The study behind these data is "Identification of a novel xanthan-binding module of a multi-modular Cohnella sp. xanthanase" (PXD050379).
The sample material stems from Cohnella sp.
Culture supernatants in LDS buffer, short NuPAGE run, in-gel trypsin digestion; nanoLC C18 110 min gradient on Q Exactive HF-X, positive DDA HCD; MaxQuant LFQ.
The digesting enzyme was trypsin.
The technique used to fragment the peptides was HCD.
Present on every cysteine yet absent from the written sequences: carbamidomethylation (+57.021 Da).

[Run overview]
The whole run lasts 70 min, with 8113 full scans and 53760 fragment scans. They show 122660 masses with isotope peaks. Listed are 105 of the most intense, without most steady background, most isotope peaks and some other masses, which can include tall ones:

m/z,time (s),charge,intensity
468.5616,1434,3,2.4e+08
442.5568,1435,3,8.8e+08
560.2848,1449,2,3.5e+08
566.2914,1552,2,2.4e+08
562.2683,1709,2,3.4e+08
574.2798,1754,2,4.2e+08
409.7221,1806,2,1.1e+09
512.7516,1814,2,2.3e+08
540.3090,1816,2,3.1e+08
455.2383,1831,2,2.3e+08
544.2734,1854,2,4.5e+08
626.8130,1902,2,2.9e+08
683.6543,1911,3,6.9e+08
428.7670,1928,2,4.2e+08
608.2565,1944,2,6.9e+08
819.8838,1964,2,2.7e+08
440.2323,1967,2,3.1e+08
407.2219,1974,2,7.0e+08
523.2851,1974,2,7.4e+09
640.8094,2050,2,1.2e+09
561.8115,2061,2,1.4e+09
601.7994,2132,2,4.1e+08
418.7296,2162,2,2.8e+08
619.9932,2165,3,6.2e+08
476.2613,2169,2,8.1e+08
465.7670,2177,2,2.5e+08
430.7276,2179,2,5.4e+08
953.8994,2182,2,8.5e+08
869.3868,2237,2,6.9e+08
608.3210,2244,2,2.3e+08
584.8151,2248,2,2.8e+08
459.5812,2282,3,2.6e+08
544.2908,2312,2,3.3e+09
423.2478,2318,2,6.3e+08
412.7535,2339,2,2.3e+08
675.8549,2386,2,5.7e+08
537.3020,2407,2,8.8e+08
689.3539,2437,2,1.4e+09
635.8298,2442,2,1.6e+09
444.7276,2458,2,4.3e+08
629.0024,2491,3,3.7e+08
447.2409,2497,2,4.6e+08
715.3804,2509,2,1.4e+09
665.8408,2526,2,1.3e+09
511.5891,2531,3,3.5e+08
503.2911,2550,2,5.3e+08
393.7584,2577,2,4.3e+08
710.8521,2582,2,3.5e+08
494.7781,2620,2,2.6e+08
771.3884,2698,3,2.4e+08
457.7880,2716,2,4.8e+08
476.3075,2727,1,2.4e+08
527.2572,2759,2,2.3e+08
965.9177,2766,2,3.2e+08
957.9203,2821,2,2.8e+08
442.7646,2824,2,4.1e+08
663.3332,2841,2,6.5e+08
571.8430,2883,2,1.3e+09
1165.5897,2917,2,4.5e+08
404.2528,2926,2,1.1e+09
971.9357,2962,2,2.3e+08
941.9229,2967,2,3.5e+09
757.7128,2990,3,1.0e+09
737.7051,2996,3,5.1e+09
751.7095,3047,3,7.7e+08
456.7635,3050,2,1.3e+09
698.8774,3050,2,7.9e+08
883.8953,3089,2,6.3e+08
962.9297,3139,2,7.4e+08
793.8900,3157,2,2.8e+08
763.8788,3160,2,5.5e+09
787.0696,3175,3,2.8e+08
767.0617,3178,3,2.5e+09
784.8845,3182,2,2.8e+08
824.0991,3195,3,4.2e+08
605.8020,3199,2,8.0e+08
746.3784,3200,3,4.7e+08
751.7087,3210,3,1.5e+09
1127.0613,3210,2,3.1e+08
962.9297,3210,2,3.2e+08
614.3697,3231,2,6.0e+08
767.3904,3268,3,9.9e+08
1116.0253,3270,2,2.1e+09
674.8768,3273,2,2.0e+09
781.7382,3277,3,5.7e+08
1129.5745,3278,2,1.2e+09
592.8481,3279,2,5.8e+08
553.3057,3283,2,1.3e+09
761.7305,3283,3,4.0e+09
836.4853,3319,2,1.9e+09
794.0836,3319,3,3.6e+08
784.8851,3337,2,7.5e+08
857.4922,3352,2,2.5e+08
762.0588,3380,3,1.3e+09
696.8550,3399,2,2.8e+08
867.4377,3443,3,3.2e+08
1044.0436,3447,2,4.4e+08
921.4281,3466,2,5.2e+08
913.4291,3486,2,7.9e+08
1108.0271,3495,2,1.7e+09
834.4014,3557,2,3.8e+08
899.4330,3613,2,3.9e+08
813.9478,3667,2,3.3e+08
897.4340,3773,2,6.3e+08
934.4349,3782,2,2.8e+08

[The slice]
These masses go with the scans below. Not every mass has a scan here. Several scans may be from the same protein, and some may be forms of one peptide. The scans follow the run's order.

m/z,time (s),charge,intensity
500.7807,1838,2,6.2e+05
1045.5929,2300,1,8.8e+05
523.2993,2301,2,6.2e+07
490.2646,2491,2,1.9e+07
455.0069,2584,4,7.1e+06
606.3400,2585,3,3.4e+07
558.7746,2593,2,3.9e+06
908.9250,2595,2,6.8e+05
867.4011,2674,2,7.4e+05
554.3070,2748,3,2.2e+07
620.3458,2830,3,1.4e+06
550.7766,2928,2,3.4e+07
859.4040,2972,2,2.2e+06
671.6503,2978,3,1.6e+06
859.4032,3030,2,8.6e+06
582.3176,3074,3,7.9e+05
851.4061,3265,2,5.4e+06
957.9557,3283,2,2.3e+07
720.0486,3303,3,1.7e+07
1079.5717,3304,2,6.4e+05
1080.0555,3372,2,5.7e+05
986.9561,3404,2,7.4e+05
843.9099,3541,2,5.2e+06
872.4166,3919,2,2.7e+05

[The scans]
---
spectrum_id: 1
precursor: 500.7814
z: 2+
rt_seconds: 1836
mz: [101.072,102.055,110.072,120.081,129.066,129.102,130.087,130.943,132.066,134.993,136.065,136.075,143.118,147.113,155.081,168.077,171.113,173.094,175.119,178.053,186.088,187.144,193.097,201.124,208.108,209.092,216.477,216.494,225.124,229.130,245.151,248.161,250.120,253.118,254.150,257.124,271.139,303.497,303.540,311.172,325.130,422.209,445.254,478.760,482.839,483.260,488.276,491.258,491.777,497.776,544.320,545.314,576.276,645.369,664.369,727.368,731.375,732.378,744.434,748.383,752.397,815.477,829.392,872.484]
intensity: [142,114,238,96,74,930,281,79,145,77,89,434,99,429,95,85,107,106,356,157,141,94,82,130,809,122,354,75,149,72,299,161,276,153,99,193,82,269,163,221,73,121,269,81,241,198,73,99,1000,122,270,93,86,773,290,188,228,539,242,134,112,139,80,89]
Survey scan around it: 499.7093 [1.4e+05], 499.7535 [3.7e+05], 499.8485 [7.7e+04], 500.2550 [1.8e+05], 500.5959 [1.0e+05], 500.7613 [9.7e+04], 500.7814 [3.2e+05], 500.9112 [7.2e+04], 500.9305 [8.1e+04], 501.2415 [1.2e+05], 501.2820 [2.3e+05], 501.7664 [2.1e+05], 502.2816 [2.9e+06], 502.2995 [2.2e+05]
Plausible peptides: {"QGAVTVNGVR": "99%"}
Assignments:
491.777  parent-H2O^2
645.369  y6
175.119  y1
544.320  y5
445.254  y4
744.434  y7
257.124  b3
727.368  b8
101.072  a1
186.088  b2
815.477  y8
872.484  y9
168.077  b2-H2O
271.139  int VNG
229.130  a3

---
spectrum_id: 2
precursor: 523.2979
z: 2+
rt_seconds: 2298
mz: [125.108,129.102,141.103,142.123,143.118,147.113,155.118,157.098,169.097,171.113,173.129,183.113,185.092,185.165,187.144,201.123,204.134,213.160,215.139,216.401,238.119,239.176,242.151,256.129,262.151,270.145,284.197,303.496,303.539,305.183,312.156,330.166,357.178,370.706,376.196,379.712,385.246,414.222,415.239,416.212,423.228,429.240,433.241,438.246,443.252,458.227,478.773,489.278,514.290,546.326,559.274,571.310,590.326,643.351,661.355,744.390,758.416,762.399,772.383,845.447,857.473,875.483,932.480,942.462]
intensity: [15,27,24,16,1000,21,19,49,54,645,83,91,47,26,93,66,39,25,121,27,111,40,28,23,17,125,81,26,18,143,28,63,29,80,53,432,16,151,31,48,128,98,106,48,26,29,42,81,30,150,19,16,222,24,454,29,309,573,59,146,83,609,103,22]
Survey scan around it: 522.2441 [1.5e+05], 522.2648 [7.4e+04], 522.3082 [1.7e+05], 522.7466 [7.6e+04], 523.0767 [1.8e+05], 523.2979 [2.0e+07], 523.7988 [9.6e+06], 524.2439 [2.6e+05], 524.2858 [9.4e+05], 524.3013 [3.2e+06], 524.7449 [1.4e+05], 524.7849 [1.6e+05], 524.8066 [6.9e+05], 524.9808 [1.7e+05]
Plausible peptides: {"AVLTDIQTGK": "99%"}
Assignments:
143.118  a2
171.113  b2
875.483  y8
762.399  y7
661.355  y6
546.326  y5
305.183  y3
215.139  int LT
433.241  y4
429.240  y8-H2O^2
187.144  int LT-CO
857.473  y8-H2O
284.197  b3
330.166  int LTD
438.246  y8^2
416.212  y4-NH3
478.773  y9-H2O^2
204.134  y2
514.290  parent-H2O^2
744.390  y7-H2O
357.178  int DIQ
458.227  int TDIQ
242.151  int IQ
312.156  int LTD-H2O
129.102  y1-H2O
185.165  int VL-CO
443.252  int LTDI
213.160  int VL
147.113  y1
385.246  b4
Likely interfering peptide: LSSPATLNSR (2+, m/z 523.29): b2 201.123, y2 262.151, y3 376.196, y4 489.278, y5 590.326, y7 758.416, y8 845.447, y9 932.480

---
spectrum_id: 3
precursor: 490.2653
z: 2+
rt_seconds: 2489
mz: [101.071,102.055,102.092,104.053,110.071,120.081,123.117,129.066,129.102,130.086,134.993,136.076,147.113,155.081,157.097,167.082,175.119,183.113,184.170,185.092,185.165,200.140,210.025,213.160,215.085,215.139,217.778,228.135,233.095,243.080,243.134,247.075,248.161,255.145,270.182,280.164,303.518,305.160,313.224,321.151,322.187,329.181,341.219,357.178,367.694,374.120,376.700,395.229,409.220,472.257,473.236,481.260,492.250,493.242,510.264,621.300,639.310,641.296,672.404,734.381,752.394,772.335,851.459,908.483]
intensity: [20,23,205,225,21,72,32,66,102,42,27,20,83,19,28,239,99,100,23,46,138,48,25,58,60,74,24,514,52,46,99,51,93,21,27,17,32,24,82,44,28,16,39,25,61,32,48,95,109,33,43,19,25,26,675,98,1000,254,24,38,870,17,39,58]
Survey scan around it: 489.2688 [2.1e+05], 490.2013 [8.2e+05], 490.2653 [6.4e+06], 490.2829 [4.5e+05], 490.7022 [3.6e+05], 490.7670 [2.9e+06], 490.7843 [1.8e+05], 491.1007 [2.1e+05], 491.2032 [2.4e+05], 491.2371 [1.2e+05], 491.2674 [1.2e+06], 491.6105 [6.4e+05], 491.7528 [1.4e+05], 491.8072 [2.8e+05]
Plausible peptides: {"AGVIETSFR": "99%"}
Assignments:
639.310  y5
752.394  y6
510.264  y4
228.135  b3
185.165  int VI-CO
409.220  y3
129.102  int GV-CO
243.134  int IE
175.119  y1
621.300  y5-H2O
313.224  a4
215.139  int IE-CO
120.081  immonium F
129.066  b2
367.694  y6-H2O^2
213.160  int VI
908.483  y8
200.140  a3
376.700  y6^2
851.459  y7
341.219  b4
734.381  y6-H2O
322.187  y2
157.097  int GV
270.182  int GVI
493.242  y4-NH3
305.160  y2-NH3
102.055  immonium E
101.071  a2
481.260  parent-H2O^2

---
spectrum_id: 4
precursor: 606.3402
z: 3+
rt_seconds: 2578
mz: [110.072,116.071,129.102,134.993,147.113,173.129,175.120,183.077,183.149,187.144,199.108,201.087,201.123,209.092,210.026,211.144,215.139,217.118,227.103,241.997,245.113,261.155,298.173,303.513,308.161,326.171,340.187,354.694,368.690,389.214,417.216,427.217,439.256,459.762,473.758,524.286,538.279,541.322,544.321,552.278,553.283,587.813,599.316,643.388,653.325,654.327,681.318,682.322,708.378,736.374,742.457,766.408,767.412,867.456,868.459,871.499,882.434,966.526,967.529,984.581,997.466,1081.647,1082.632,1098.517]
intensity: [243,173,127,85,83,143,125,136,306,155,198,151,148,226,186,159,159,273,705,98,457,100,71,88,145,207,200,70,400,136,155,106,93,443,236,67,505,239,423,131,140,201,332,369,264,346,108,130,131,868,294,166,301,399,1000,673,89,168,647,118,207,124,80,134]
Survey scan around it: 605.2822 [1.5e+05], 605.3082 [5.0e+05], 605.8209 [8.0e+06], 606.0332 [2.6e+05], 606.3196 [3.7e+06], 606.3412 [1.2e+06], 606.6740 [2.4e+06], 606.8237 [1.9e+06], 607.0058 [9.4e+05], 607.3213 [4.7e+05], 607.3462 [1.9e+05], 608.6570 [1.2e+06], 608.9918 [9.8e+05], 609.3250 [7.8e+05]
Plausible peptides: {"RIEAEHPIEVVGAQLR": "99%"}
Assignments:
736.374  b6
871.499  y8
538.279  b9^2
544.321  y5
368.690  b6^2
643.388  y6
599.316  b5
742.457  y7
110.072  immonium H
541.322  y10^2
473.758  b8^2
587.813  b10^2
340.187  int PIE
417.216  b7^2
708.378  a6
175.120  y1
984.581  y9
439.256  int PIEV

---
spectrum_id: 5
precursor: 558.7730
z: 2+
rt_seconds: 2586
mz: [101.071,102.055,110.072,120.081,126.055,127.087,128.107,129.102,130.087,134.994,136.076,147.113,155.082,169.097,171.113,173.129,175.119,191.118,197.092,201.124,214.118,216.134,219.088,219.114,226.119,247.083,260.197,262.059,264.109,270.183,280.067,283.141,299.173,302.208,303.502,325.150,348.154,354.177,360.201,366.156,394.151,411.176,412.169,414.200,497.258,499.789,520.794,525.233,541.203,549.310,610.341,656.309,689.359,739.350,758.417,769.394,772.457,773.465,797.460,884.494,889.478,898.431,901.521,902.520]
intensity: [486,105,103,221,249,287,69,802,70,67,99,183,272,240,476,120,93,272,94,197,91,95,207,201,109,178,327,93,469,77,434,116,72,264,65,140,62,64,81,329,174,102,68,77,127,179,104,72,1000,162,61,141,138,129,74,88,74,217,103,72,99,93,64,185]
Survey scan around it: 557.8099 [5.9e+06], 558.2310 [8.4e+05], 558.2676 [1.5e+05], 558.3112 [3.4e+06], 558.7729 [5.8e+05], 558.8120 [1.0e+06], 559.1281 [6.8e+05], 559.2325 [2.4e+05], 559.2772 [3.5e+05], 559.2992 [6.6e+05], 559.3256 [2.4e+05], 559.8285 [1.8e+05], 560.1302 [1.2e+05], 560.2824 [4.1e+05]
Plausible peptides: {"AFEIGM[Oxidation]AYAK": "90%"}
Assignments:
129.102  y1-H2O
191.118  a2
120.081  immonium F
219.114  b2
201.124  y2-NH3
147.113  y1
656.309  y6
102.055  immonium E
136.076  immonium Y
898.431  y8
769.394  y7
130.087  y1-NH3
348.154  b3

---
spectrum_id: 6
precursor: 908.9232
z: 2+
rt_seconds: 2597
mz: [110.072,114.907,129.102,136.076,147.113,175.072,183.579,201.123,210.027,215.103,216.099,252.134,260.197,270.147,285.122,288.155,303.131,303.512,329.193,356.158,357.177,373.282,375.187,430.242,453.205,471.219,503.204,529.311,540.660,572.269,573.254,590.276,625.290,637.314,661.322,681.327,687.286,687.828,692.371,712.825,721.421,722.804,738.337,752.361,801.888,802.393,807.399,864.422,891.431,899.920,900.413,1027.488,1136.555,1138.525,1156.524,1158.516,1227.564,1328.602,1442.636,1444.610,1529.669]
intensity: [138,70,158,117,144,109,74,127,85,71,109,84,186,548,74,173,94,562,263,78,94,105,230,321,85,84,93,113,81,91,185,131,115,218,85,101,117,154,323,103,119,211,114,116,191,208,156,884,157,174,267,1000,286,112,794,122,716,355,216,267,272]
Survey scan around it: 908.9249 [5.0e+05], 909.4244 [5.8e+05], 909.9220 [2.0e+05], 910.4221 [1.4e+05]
Plausible peptides: {"SSISNTAEYGDYVTGPR": "99%"}
Assignments:
1027.488  y9
864.422  y8
1156.524  y10
1227.564  y11
270.147  b3-H2O
1328.602  y12
692.371  y6
430.242  y4
1529.669  y14
900.413  parent-NH3^2
329.193  y3
375.187  b4
1442.636  y13
573.254  b6-NH3
899.920  parent-H2O^2
288.155  b3
807.399  y7
590.276  b6
201.123  int SI
136.076  immonium Y
529.311  y5
1138.525  y10-H2O
175.072  b2
216.099  int NT
712.825  y13-H2O^2
303.131  int SNT
357.177  b4-H2O
572.269  b6-H2O
661.322  b7
471.219  b5-H2O
Likely interfering peptide: VDVETHGGGEDYNALLK (2+, m/z 908.94): y1 147.113, b2 215.103, y2 260.197, y3 373.282, y6 721.421, b7 738.337, y11 1136.555

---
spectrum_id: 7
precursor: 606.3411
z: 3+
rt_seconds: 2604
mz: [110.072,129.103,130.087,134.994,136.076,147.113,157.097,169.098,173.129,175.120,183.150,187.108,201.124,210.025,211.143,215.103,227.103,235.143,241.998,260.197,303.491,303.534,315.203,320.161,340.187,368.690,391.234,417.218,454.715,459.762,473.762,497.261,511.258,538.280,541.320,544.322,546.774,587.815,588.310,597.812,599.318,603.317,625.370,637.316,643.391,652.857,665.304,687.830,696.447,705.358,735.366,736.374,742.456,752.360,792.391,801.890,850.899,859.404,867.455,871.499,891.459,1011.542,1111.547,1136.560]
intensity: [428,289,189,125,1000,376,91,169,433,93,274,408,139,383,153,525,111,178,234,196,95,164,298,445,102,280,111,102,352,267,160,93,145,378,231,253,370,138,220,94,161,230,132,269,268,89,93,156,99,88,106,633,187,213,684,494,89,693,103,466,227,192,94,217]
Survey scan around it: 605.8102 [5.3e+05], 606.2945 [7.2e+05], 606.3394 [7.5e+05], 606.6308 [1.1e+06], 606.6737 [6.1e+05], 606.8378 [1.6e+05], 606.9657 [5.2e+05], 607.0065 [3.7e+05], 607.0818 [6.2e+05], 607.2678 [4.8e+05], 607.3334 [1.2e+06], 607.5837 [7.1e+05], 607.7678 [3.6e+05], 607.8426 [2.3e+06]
The same precursor as scan 4 and at about the same time. Shared peaks include that scan's b9^2, b10^2, y1, y5, y6, y7, y8 and y10^2.
Plausible peptides: {"RIEAEHPIEVVGAQLR": "99%"}
Assignments:
736.374  b6
871.499  y8
110.072  immonium H
538.280  b9^2
368.690  b6^2
643.391  y6
544.322  y5
541.320  y10^2
742.456  y7
599.318  b5
473.762  b8^2
587.815  b10^2
340.187  int PIE
417.218  b7^2
175.120  y1

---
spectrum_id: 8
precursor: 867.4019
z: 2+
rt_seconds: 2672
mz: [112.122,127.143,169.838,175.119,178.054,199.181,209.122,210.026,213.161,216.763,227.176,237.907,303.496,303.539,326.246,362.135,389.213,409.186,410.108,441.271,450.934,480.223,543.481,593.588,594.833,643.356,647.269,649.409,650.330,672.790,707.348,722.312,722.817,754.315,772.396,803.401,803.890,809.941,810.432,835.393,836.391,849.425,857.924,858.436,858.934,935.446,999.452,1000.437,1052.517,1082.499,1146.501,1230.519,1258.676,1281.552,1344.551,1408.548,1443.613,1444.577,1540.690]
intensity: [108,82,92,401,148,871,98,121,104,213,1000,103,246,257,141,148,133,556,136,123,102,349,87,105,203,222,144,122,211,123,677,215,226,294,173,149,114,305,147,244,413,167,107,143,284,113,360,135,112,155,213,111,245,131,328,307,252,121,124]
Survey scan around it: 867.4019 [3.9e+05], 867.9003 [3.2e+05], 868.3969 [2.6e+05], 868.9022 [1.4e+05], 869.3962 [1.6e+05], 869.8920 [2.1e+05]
Plausible peptides: {"LIVDMM[Dioxidation]YEGGLASM[Oxidation]R": "70%", "LIVDM[Dioxidation]MYEGGLASM[Oxidation]R": "20%"}
The doubt is over which residue is modified.
Assignments for the first candidate:
227.176  b2
199.181  a2
707.348  y7
409.186  y3
836.391  y8
175.119  y1
999.452  y9
480.223  y4
1344.551  y12-CH4SO
1408.548  y12
754.315  y13^2
722.817  y13-CH4SO^2 13C
643.356  y7-CH4SO
722.312  y13-CH4SO^2
650.330  y6
772.396  y8-CH4SO
647.269  y11^2
326.246  b3
410.108  int DMM[Dioxidation]
441.271  b4
213.161  int IV

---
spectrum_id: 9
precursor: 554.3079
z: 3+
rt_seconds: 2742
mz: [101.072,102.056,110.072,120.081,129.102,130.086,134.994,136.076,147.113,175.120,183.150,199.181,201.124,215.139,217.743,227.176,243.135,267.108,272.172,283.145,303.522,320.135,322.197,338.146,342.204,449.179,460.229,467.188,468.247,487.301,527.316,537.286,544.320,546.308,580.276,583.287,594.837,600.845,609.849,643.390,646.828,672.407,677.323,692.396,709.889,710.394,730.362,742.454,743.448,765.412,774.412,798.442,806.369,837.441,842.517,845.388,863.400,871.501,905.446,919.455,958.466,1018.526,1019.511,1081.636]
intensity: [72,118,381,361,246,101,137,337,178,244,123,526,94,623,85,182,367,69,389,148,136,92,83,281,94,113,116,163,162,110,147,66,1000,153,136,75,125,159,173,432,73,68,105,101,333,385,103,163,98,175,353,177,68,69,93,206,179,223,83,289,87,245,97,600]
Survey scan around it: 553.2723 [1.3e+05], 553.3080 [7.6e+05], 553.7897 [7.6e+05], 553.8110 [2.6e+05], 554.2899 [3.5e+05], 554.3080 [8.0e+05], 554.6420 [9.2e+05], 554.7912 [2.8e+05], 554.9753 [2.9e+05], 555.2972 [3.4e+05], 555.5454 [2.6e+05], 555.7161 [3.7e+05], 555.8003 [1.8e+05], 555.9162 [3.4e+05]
Compared with scan 4, this peptide measures about 156.10 Da lighter. The peaks in common include that scan's y1, y5, y6, y7 and y8. Shifted by that mass, divided by the ion's charge: that scan's b6 to 580.276 (b5 here), b9^2 to 460.229 (b8^2 here).
Plausible peptides: {"IEAEHPIEVVGAQLR": "99%"}
Assignments:
544.320  y5
215.139  a2
1081.636  y10
643.390  y6
710.394  y13^2 13C
110.072  immonium H
243.135  b2
774.412  y14^2
709.889  y13^2
919.455  b8
338.146  int AEH
1018.526  b9
175.120  y1
871.501  y8
765.412  y14-H2O^2
609.849  y11^2
742.454  y7
467.188  int EAEH
600.845  y11-H2O^2
580.276  b5
102.056  immonium E
460.229  b8^2
487.301  y4
677.323  b6
342.204  int IEV
320.135  int AEH-H2O
322.197  y6^2
101.072  immonium Q
267.108  int EH

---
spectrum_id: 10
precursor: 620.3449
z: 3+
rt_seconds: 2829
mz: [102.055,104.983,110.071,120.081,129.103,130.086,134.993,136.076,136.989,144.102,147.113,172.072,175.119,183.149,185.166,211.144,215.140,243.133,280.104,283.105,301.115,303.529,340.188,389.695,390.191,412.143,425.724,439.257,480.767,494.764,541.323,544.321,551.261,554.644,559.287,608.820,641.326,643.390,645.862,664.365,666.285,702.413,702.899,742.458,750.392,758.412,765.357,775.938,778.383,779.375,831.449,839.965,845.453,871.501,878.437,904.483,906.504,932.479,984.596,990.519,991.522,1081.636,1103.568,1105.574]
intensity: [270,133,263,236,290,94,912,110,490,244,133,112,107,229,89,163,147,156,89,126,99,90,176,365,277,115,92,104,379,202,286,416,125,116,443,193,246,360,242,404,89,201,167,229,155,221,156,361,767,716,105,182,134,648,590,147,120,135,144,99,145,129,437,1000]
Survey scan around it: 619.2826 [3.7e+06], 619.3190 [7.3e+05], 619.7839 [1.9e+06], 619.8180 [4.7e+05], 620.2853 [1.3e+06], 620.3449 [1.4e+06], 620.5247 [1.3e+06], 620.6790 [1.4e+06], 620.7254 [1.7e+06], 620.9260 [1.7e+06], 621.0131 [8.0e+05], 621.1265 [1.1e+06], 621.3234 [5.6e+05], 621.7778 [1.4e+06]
Compared with scan 7, the neutral mass is about 42.01 Da heavier. The peaks in common include that scan's y1, y5, y6, y7, y8 and y10^2. Shifted by that mass, divided by the ion's charge: that scan's b5 to 641.326, b6 to 778.383, b6^2 to 389.695, b8^2 to 494.764, b9^2 to 559.287.
Plausible peptides: {"[Acetyl]-RIEAEHPIEVVGAQLR": "65%"}
Assignments:
778.383  b6
871.501  y8
559.287  b9^2
544.321  y5
389.695  b6^2
643.390  y6
541.323  y10^2
102.055  immonium E
110.071  immonium H
641.326  b5
742.458  y7
494.764  b8^2
608.820  b10^2
340.188  int PIE
750.392  a6
1081.636  y10
175.119  y1
439.257  int PIEV

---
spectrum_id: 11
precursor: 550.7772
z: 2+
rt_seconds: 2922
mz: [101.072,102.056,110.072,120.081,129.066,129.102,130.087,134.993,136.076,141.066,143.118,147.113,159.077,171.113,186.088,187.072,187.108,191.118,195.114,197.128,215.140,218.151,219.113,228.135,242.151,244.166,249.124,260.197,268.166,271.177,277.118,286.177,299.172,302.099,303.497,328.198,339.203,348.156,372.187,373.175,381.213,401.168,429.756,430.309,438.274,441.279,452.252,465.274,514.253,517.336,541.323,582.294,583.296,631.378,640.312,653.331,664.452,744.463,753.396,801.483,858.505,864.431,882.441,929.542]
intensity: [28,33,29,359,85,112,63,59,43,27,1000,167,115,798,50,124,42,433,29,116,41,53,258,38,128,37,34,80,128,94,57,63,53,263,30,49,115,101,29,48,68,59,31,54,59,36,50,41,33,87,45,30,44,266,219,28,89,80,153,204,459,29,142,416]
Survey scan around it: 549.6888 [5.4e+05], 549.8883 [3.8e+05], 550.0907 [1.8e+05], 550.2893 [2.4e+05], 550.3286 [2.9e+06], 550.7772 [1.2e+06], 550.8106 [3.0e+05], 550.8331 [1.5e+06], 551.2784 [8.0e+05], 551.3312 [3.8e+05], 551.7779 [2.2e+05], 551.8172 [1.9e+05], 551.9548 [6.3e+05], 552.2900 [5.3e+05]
Compared with scan 5, the neutral mass is about 15.99 Da lighter. Shared peaks include that scan's b2, b3 and y1. Shifted by that mass: scan 5's y6 to 640.312, y7 to 753.396, y8 to 882.441.
Plausible peptides: {"AFEIGMAYAK": "99%"}
Assignments:
191.118  a2
120.081  immonium F
219.113  b2
640.312  y6
147.113  y1
753.396  y7
882.441  y8
129.102  y1-H2O
348.156  b3
381.213  y3
130.087  y1-NH3
218.151  y2
452.252  y4
583.296  y5
136.076  immonium Y
102.056  immonium E
864.431  y8-H2O
Likely interfering peptide: GLAGGLNSGLLK (2+, m/z 550.33): b2 171.113, b3 242.151, y2 260.197, b4 299.172, y5 517.336, y6 631.378, y7 744.463, y8 801.483, y9 858.505, y10 929.542

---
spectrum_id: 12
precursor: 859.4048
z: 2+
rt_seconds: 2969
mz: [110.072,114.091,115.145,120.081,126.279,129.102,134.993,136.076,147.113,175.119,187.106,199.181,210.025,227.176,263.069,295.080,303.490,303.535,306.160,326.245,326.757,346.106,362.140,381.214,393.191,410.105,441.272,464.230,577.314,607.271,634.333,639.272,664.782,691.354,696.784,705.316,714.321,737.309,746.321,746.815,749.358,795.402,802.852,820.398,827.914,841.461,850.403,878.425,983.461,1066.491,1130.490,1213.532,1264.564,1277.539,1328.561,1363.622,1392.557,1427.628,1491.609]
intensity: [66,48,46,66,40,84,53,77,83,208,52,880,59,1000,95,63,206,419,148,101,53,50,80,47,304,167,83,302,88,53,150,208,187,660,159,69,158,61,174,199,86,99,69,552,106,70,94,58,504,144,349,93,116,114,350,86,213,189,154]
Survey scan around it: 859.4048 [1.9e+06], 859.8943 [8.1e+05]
Plausible peptides: {"LIVDM[Oxidation]M[Oxidation]YEGGLASMR": "99%"}
Assignments:
227.176  b2
199.181  a2
691.354  y7
820.398  y8
983.461  y9
1328.561  y12-CH4SO
1130.490  y10
393.191  y3
464.230  y4
1392.557  y12
639.272  y11^2
175.119  y1
1427.628  y13-CH4SO
664.782  y12-CH4SO^2
746.321  y13^2
410.105  int DM[Oxidation]M[Oxidation]
696.784  y12^2
714.321  y13-CH4SO^2
1491.609  y13
634.333  y6
306.160  y2
1277.539  y11
326.245  b3
263.069  int DM[Oxidation]
850.403  parent-H2O^2
1213.532  y11-CH4SO
577.314  y5
441.272  b4
362.140  int VDM[Oxidation]
136.076  immonium Y
802.852  y14^2
295.080  int M[Oxidation]M[Oxidation]
737.309  y13-H2O^2
607.271  y11-CH4SO^2

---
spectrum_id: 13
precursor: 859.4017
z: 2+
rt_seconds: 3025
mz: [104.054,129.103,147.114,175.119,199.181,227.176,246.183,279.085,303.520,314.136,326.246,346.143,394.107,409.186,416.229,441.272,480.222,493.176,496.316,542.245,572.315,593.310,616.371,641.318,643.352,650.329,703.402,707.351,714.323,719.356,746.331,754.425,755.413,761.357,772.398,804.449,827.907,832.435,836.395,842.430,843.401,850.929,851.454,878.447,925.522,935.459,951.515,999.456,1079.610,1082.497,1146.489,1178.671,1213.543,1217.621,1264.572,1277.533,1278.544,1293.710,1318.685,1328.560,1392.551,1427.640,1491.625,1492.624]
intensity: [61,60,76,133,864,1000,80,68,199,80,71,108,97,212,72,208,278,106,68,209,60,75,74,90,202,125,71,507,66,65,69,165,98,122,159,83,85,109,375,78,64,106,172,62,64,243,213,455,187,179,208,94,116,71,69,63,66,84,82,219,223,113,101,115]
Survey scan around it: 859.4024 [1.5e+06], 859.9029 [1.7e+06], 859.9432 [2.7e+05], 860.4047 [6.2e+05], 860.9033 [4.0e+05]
Same precursor as scan 12. A modification may sit on another residue here, which would move the fragments between the two sites. The peaks in common include that scan's b2, b3, b4, y1, y11, y12 and y13.
Plausible peptides: {"LIVDMM[Oxidation]YEGGLASM[Oxidation]R": "99%"}
Assignments:
227.176  b2
199.181  a2
707.351  y7
999.456  y9
836.395  y8
480.222  y4
935.459  y9-CH4SO
1392.551  y12
1328.560  y12-CH4SO
409.186  y3
441.272  b4
1146.489  y10
643.352  y7-CH4SO
1082.497  y10-CH4SO
772.398  y8-CH4SO
175.119  y1
650.329  y6
1492.624  y13 13C
346.143  int VDM
493.176  int VDMM[Oxidation]
1491.625  y13
593.310  y5
416.229  y4-CH4SO
326.246  b3
279.085  int MM[Oxidation]
1278.544  y11 13C
719.356  b6
1277.533  y11
104.054  immonium M
572.315  b5

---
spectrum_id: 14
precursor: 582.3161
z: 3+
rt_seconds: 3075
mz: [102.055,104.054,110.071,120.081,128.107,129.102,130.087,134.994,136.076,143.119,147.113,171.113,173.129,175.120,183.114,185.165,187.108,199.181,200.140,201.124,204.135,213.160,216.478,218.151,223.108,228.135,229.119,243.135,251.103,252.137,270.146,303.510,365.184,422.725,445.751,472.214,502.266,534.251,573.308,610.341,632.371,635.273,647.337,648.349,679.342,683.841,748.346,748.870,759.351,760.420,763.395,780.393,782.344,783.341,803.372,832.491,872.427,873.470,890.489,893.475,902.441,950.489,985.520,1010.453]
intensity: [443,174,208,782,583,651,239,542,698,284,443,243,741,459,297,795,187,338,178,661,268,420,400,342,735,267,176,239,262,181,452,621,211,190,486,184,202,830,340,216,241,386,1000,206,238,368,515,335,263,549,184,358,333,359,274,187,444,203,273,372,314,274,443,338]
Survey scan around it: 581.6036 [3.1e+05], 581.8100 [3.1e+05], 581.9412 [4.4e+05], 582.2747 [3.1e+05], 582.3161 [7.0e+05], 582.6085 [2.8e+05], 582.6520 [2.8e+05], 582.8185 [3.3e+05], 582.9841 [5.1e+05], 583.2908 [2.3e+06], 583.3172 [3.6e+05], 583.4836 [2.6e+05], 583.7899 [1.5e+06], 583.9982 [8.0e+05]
Plausible peptides: {"LDKDTEGLLLLTNDGK": "90%", "LDKDTEGLLLITNDGK": "5%"}
Leucine and isoleucine cannot be told apart here.
Assignments for the first candidate:
647.337  y6
534.251  y5
201.124  a2
129.102  y1-H2O
760.420  y7
872.427  b8
102.055  immonium E
147.113  y1
985.520  b9
204.135  y2
759.351  b7
130.087  y1-NH3
187.108  y2-NH3
229.119  b2

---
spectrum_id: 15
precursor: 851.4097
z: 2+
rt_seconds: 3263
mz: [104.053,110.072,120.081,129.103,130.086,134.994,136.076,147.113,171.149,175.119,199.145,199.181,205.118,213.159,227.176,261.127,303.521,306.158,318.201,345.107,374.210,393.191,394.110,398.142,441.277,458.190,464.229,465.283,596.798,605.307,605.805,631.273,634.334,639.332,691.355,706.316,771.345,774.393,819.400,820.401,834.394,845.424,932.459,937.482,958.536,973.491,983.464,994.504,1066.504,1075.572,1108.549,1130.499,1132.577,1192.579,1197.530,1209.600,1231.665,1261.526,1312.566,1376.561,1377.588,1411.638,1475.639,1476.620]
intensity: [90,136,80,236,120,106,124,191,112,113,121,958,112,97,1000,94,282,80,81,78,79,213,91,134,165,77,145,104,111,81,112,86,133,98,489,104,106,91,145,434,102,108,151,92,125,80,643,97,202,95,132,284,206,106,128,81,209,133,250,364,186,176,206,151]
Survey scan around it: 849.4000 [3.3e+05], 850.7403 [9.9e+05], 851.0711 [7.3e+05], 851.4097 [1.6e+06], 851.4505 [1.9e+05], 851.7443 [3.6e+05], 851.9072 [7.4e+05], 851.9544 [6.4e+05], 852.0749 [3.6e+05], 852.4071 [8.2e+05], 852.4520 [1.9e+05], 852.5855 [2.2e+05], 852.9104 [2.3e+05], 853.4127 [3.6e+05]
Compared with scan 13, this peptide measures about 15.98 Da lighter. Shared peaks include that scan's b2, b4 and y1. Shifted by that mass: scan 13's y3 to 393.191, y4 to 464.229, y6 to 634.334, y7 to 691.355, y8 to 820.401.
Plausible peptides: {"LIVDMM[Oxidation]YEGGLASMR": "99%"}
Assignments:
227.176  b2
199.181  a2
983.464  y9
691.355  y7
820.401  y8
1376.561  y12
1130.499  y10
1312.566  y12-CH4SO
393.191  y3
1475.639  y13
1066.504  y10-CH4SO
1411.638  y13-CH4SO
441.277  b4
464.229  y4
819.400  parent-CH4SO^2
1261.526  y11
634.334  y6
136.076  immonium Y
175.119  y1
213.159  int IV
394.110  int DMM[Oxidation]
104.053  immonium M
631.273  y11^2
306.158  y2

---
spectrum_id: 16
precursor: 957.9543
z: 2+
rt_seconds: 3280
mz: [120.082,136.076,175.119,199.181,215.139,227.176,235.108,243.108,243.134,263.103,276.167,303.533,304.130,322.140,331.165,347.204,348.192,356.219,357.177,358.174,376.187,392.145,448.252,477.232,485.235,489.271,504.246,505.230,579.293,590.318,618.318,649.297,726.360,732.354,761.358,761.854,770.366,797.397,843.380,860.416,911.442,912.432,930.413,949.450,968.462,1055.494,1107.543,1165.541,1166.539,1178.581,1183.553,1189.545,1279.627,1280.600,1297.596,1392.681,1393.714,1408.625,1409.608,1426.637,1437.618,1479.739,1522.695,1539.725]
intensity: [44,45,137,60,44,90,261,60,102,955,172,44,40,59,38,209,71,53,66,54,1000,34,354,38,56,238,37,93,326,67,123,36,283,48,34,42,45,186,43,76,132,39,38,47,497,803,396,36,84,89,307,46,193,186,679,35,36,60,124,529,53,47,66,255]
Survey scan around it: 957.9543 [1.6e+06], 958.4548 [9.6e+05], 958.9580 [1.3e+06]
Plausible peptides: {"DFILENQSGNAFMTATR": "99%"}
Assignments:
376.187  b3
263.103  b2
1055.494  y10
1297.596  y12
1426.637  y13
968.462  y9
448.252  y4
579.293  y5
1183.553  y11
726.360  y6
235.108  a2
1539.725  y14
489.271  b4
347.204  y3
797.397  y7
276.167  y2
175.119  y1
911.442  y8
1409.608  y13-NH3
618.318  b5
243.134  int LE
227.176  int IL
860.416  b7
348.192  a3
590.318  a5
1522.695  y14-NH3
357.177  int LEN
199.181  int IL-CO
1408.625  y13-H2O
243.108  int NQ
485.235  int LENQ
358.174  b3-H2O
356.219  int ILE
732.354  b6
949.450  parent-NH3^2
1189.545  b11
770.366  y14^2
120.082  immonium F
215.139  int LE-CO
761.854  y14-NH3^2
304.130  int MTA
930.413  b8-NH3
649.297  y12^2
1165.541  y11-H2O
761.358  y14-H2O^2

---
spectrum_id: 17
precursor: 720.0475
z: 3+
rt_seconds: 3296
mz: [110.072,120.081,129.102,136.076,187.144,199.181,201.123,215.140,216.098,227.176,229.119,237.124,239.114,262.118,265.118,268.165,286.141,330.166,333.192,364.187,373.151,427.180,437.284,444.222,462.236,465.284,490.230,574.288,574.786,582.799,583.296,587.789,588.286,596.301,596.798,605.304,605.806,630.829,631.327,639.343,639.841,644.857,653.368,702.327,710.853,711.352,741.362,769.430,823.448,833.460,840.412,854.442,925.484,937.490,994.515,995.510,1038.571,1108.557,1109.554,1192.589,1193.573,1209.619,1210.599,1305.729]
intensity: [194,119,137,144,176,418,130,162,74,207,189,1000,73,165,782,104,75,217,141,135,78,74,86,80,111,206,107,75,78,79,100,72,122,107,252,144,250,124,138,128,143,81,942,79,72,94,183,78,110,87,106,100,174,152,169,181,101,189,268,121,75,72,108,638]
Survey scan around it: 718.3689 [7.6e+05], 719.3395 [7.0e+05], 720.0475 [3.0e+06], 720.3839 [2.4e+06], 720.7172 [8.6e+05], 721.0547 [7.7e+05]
Plausible peptides: {"TYVEGFGVPGLIAIHQNGTGK": "90%"}
Assignments:
237.124  a2
653.368  y13^2
265.118  b2
1305.729  y13
199.181  int LI-CO
227.176  int LI
110.072  immonium H
229.119  int VE
741.362  y7
925.484  y9
262.118  int GFG
136.076  immonium Y
129.102  y1-H2O
364.187  b3
201.123  int VE-CO
120.081  immonium F
268.165  int PGL
1038.571  y10
854.442  y8
833.460  y17^2
644.857  y13-NH3^2
286.141  int VEG
216.098  int GTG

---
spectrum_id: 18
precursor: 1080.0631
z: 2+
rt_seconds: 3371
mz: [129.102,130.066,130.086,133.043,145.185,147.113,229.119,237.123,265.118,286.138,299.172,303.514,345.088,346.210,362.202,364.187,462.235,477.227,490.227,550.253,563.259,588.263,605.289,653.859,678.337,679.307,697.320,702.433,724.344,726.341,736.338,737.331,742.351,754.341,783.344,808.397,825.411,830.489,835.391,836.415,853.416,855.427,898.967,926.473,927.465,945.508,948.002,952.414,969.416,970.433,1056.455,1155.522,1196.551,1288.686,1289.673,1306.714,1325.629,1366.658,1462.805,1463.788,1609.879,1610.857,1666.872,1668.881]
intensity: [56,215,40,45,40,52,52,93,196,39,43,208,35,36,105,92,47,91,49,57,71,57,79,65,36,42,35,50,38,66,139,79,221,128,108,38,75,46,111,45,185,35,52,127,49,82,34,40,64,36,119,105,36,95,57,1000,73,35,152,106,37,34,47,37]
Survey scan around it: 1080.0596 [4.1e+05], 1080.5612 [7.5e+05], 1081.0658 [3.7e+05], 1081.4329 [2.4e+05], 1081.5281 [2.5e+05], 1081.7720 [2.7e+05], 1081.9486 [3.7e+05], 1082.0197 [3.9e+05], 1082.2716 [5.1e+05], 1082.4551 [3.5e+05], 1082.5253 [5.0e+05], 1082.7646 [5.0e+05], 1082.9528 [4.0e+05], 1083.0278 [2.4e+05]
Compared with scan 17, the neutral mass is about 0.99 Da heavier. Recurring here: that scan's b2 and b3. Shifted by that mass, divided by the ion's charge: that scan's y7 to 742.351, y8 to 855.427, y9 to 926.473, y13 to 1306.714, y13^2 to 653.859.
Plausible peptides: {"TYVEGFGVPGLIAIHQN[Deamidated]GTGK": "95%"}
Assignments:
1306.714  y13
742.351  y7
265.118  b2
853.416  b8
1462.805  y15
736.338  b7-H2O
754.341  b7
926.473  y9
835.391  b8-H2O
362.202  y4
1288.686  y13-H2O
237.123  a2
364.187  b3
477.227  y5
605.289  y6
825.411  a8
726.341  a7
653.859  y13^2
550.253  b5
1289.673  y13-NH3
588.263  y6-NH3
129.102  y1-H2O
229.119  int VE
147.113  y1
1666.872  y17
679.307  b6-H2O
130.086  y1-NH3
286.138  int VEG
724.344  y7-H2O
1609.879  y16
855.427  y8
697.320  b6
948.002  y19^2

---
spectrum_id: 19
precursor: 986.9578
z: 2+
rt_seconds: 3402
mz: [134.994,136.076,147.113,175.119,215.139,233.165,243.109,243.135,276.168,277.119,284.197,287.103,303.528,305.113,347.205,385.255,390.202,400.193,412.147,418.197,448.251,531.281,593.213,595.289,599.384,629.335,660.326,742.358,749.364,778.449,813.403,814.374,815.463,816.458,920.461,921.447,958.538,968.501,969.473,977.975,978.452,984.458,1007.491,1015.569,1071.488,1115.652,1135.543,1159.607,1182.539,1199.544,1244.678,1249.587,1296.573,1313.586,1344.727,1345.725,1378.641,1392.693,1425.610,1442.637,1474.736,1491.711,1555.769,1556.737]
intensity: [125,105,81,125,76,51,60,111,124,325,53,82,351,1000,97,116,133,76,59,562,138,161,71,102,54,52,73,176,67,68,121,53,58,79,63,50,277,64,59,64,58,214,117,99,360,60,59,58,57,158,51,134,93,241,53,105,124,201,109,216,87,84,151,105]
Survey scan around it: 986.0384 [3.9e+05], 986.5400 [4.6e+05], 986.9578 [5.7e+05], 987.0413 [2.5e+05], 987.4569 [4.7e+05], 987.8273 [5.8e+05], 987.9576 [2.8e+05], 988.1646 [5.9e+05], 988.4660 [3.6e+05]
Compared with scan 16, this peptide measures about 58.01 Da heavier. Recurring here: that scan's y1, y2, y3 and y4.
Plausible peptides: {"[Acetyl]-DFILENQSGNAFM[Oxidation]TATR": "85%"}
Assignments:
305.113  b2
418.197  b3
1071.488  y10
277.119  a2
1313.586  y12
1442.637  y13
984.458  y9
742.358  y6
531.281  b4
1199.544  y11
448.251  y4
1249.587  y12-CH4SO
390.202  a3
175.119  y1
1378.641  b12
276.168  y2
813.403  y7
1007.491  y10-CH4SO
243.135  int LE
1425.610  y13-NH3
595.289  y5
347.205  y3
1296.573  y12-NH3
287.103  b2-H2O
400.193  b3-H2O
215.139  int LE-CO
660.326  b5
920.461  y9-CH4SO
243.109  int NQ
978.452  parent-NH3^2
1182.539  y11-NH3

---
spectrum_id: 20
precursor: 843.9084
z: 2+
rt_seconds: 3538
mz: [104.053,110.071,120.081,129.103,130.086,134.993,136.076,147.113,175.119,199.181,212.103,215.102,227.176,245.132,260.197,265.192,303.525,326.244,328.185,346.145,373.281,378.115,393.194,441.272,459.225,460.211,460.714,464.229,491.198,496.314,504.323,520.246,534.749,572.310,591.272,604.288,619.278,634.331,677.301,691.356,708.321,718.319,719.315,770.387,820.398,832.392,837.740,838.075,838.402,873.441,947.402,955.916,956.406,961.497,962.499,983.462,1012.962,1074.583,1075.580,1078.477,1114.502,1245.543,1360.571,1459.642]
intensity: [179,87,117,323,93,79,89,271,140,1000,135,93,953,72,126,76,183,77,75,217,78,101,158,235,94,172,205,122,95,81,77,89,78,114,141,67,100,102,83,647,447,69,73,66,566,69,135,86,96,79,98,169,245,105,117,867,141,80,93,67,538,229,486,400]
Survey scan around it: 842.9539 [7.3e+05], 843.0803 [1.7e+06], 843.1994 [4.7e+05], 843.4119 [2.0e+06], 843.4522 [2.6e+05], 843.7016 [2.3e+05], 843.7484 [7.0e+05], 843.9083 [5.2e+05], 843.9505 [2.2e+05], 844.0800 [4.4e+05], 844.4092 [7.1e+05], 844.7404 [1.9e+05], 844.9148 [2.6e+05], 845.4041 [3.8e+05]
Plausible peptides: {"LIVDMMYEGGLASMR via the M+1 peak": "99%"}
Assignments:
199.181  a2
227.176  b2
983.462  y9
691.356  y7
820.398  y8
1114.502  y10
1360.571  y12
1459.642  y13
441.272  b4
1245.543  y11
346.145  int VDM
104.053  immonium M
393.194  y3
175.119  y1
464.229  y4
572.310  b5
634.331  y6
378.115  int DMM
459.225  int IVDM
215.102  int VD
136.076  immonium Y
326.244  b3
328.185  int IVD

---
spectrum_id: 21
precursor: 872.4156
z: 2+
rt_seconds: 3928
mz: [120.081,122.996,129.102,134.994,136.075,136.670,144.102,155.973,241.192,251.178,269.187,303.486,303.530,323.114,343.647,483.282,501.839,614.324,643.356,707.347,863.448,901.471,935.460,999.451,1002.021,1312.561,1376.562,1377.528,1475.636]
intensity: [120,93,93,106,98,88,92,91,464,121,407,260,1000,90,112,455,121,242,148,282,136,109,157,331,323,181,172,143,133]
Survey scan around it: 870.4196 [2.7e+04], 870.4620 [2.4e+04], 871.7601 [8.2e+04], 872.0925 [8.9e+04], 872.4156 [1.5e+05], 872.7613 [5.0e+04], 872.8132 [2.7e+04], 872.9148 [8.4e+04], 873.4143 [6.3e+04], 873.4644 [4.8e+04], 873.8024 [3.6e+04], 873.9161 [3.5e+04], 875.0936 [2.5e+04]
Plausible peptides: {"[Acetyl]-LIVDMMYEGGLASM[Oxidation]R": "40%"}
Assignments:
241.192  a2
483.282  b4
269.187  b2
999.451  y9
707.347  y7
614.324  b5
1312.561  y12-CH4SO
1376.562  y12
935.460  y9-CH4SO
643.356  y7-CH4SO
1475.636  y13
251.178  b2-H2O
136.075  immonium Y

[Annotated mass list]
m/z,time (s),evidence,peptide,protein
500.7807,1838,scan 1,QGAVTVNGVR,Pseudouridine synthase (A0ABT6TDQ1)
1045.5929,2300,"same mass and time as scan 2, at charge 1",AVLTDIQTGK,ilvC
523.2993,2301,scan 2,AVLTDIQTGK,ilvC
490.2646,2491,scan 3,AGVIETSFR,ilvC
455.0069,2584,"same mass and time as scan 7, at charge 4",RIEAEHPIEVVGAQLR,ilvC
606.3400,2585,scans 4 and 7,RIEAEHPIEVVGAQLR,ilvC
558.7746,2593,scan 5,AFEIGM[Oxidation]AYAK,ilvC
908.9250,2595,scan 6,SSISNTAEYGDYVTGPR,ilvC
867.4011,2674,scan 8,LIVDMM[Dioxidation]YEGGLASM[Oxidation]R (site uncertain),ilvC
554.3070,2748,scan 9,IEAEHPIEVVGAQLR,ilvC
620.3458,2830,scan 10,[Acetyl]-RIEAEHPIEVVGAQLR (uncertain),"ilvC, if the peptide is right"
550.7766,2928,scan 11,AFEIGMAYAK,ilvC
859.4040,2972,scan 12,LIVDM[Oxidation]M[Oxidation]YEGGLASMR,ilvC
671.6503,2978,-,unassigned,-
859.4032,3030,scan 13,LIVDMM[Oxidation]YEGGLASM[Oxidation]R,ilvC
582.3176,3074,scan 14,LDKDTEGLLLLTNDGK,Pseudouridine synthase (A0ABT6TDQ1)
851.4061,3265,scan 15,LIVDMM[Oxidation]YEGGLASMR,ilvC
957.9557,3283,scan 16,DFILENQSGNAFMTATR,ilvC
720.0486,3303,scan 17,TYVEGFGVPGLIAIHQNGTGK,ilvC
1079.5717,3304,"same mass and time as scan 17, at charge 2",TYVEGFGVPGLIAIHQNGTGK,ilvC
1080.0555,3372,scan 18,TYVEGFGVPGLIAIHQN[Deamidated]GTGK,ilvC
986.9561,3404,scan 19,[Acetyl]-DFILENQSGNAFM[Oxidation]TATR,ilvC
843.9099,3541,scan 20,LIVDMMYEGGLASMR via the M+1 peak,ilvC
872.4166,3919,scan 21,[Acetyl]-LIVDMMYEGGLASM[Oxidation]R (only a guess),"ilvC, if the peptide is right"

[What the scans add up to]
- Scans 1 and 14: 2 peptides of Pseudouridine synthase (KB449_08220, A0ABT6TDQ1, Cohnella hashimotonis). These scans cover residues 28-37 and 106-121 of its 299 residues.
- Scans 2, 3, 4, 5, 6, 7, 8, 9, 11, 12, 13, 15, 16, 17, 18, 19 and 20: 9 peptides of Ketol-acid reductoisomerase (NADP(+)) (ilvC, A0ABT6TK08, Cohnella hashimotonis). These scans cover residues 140-170, 177-185, 234-265, 277-286 and 290-322 of its 330 residues. Scans 10 and 21 may belong here too.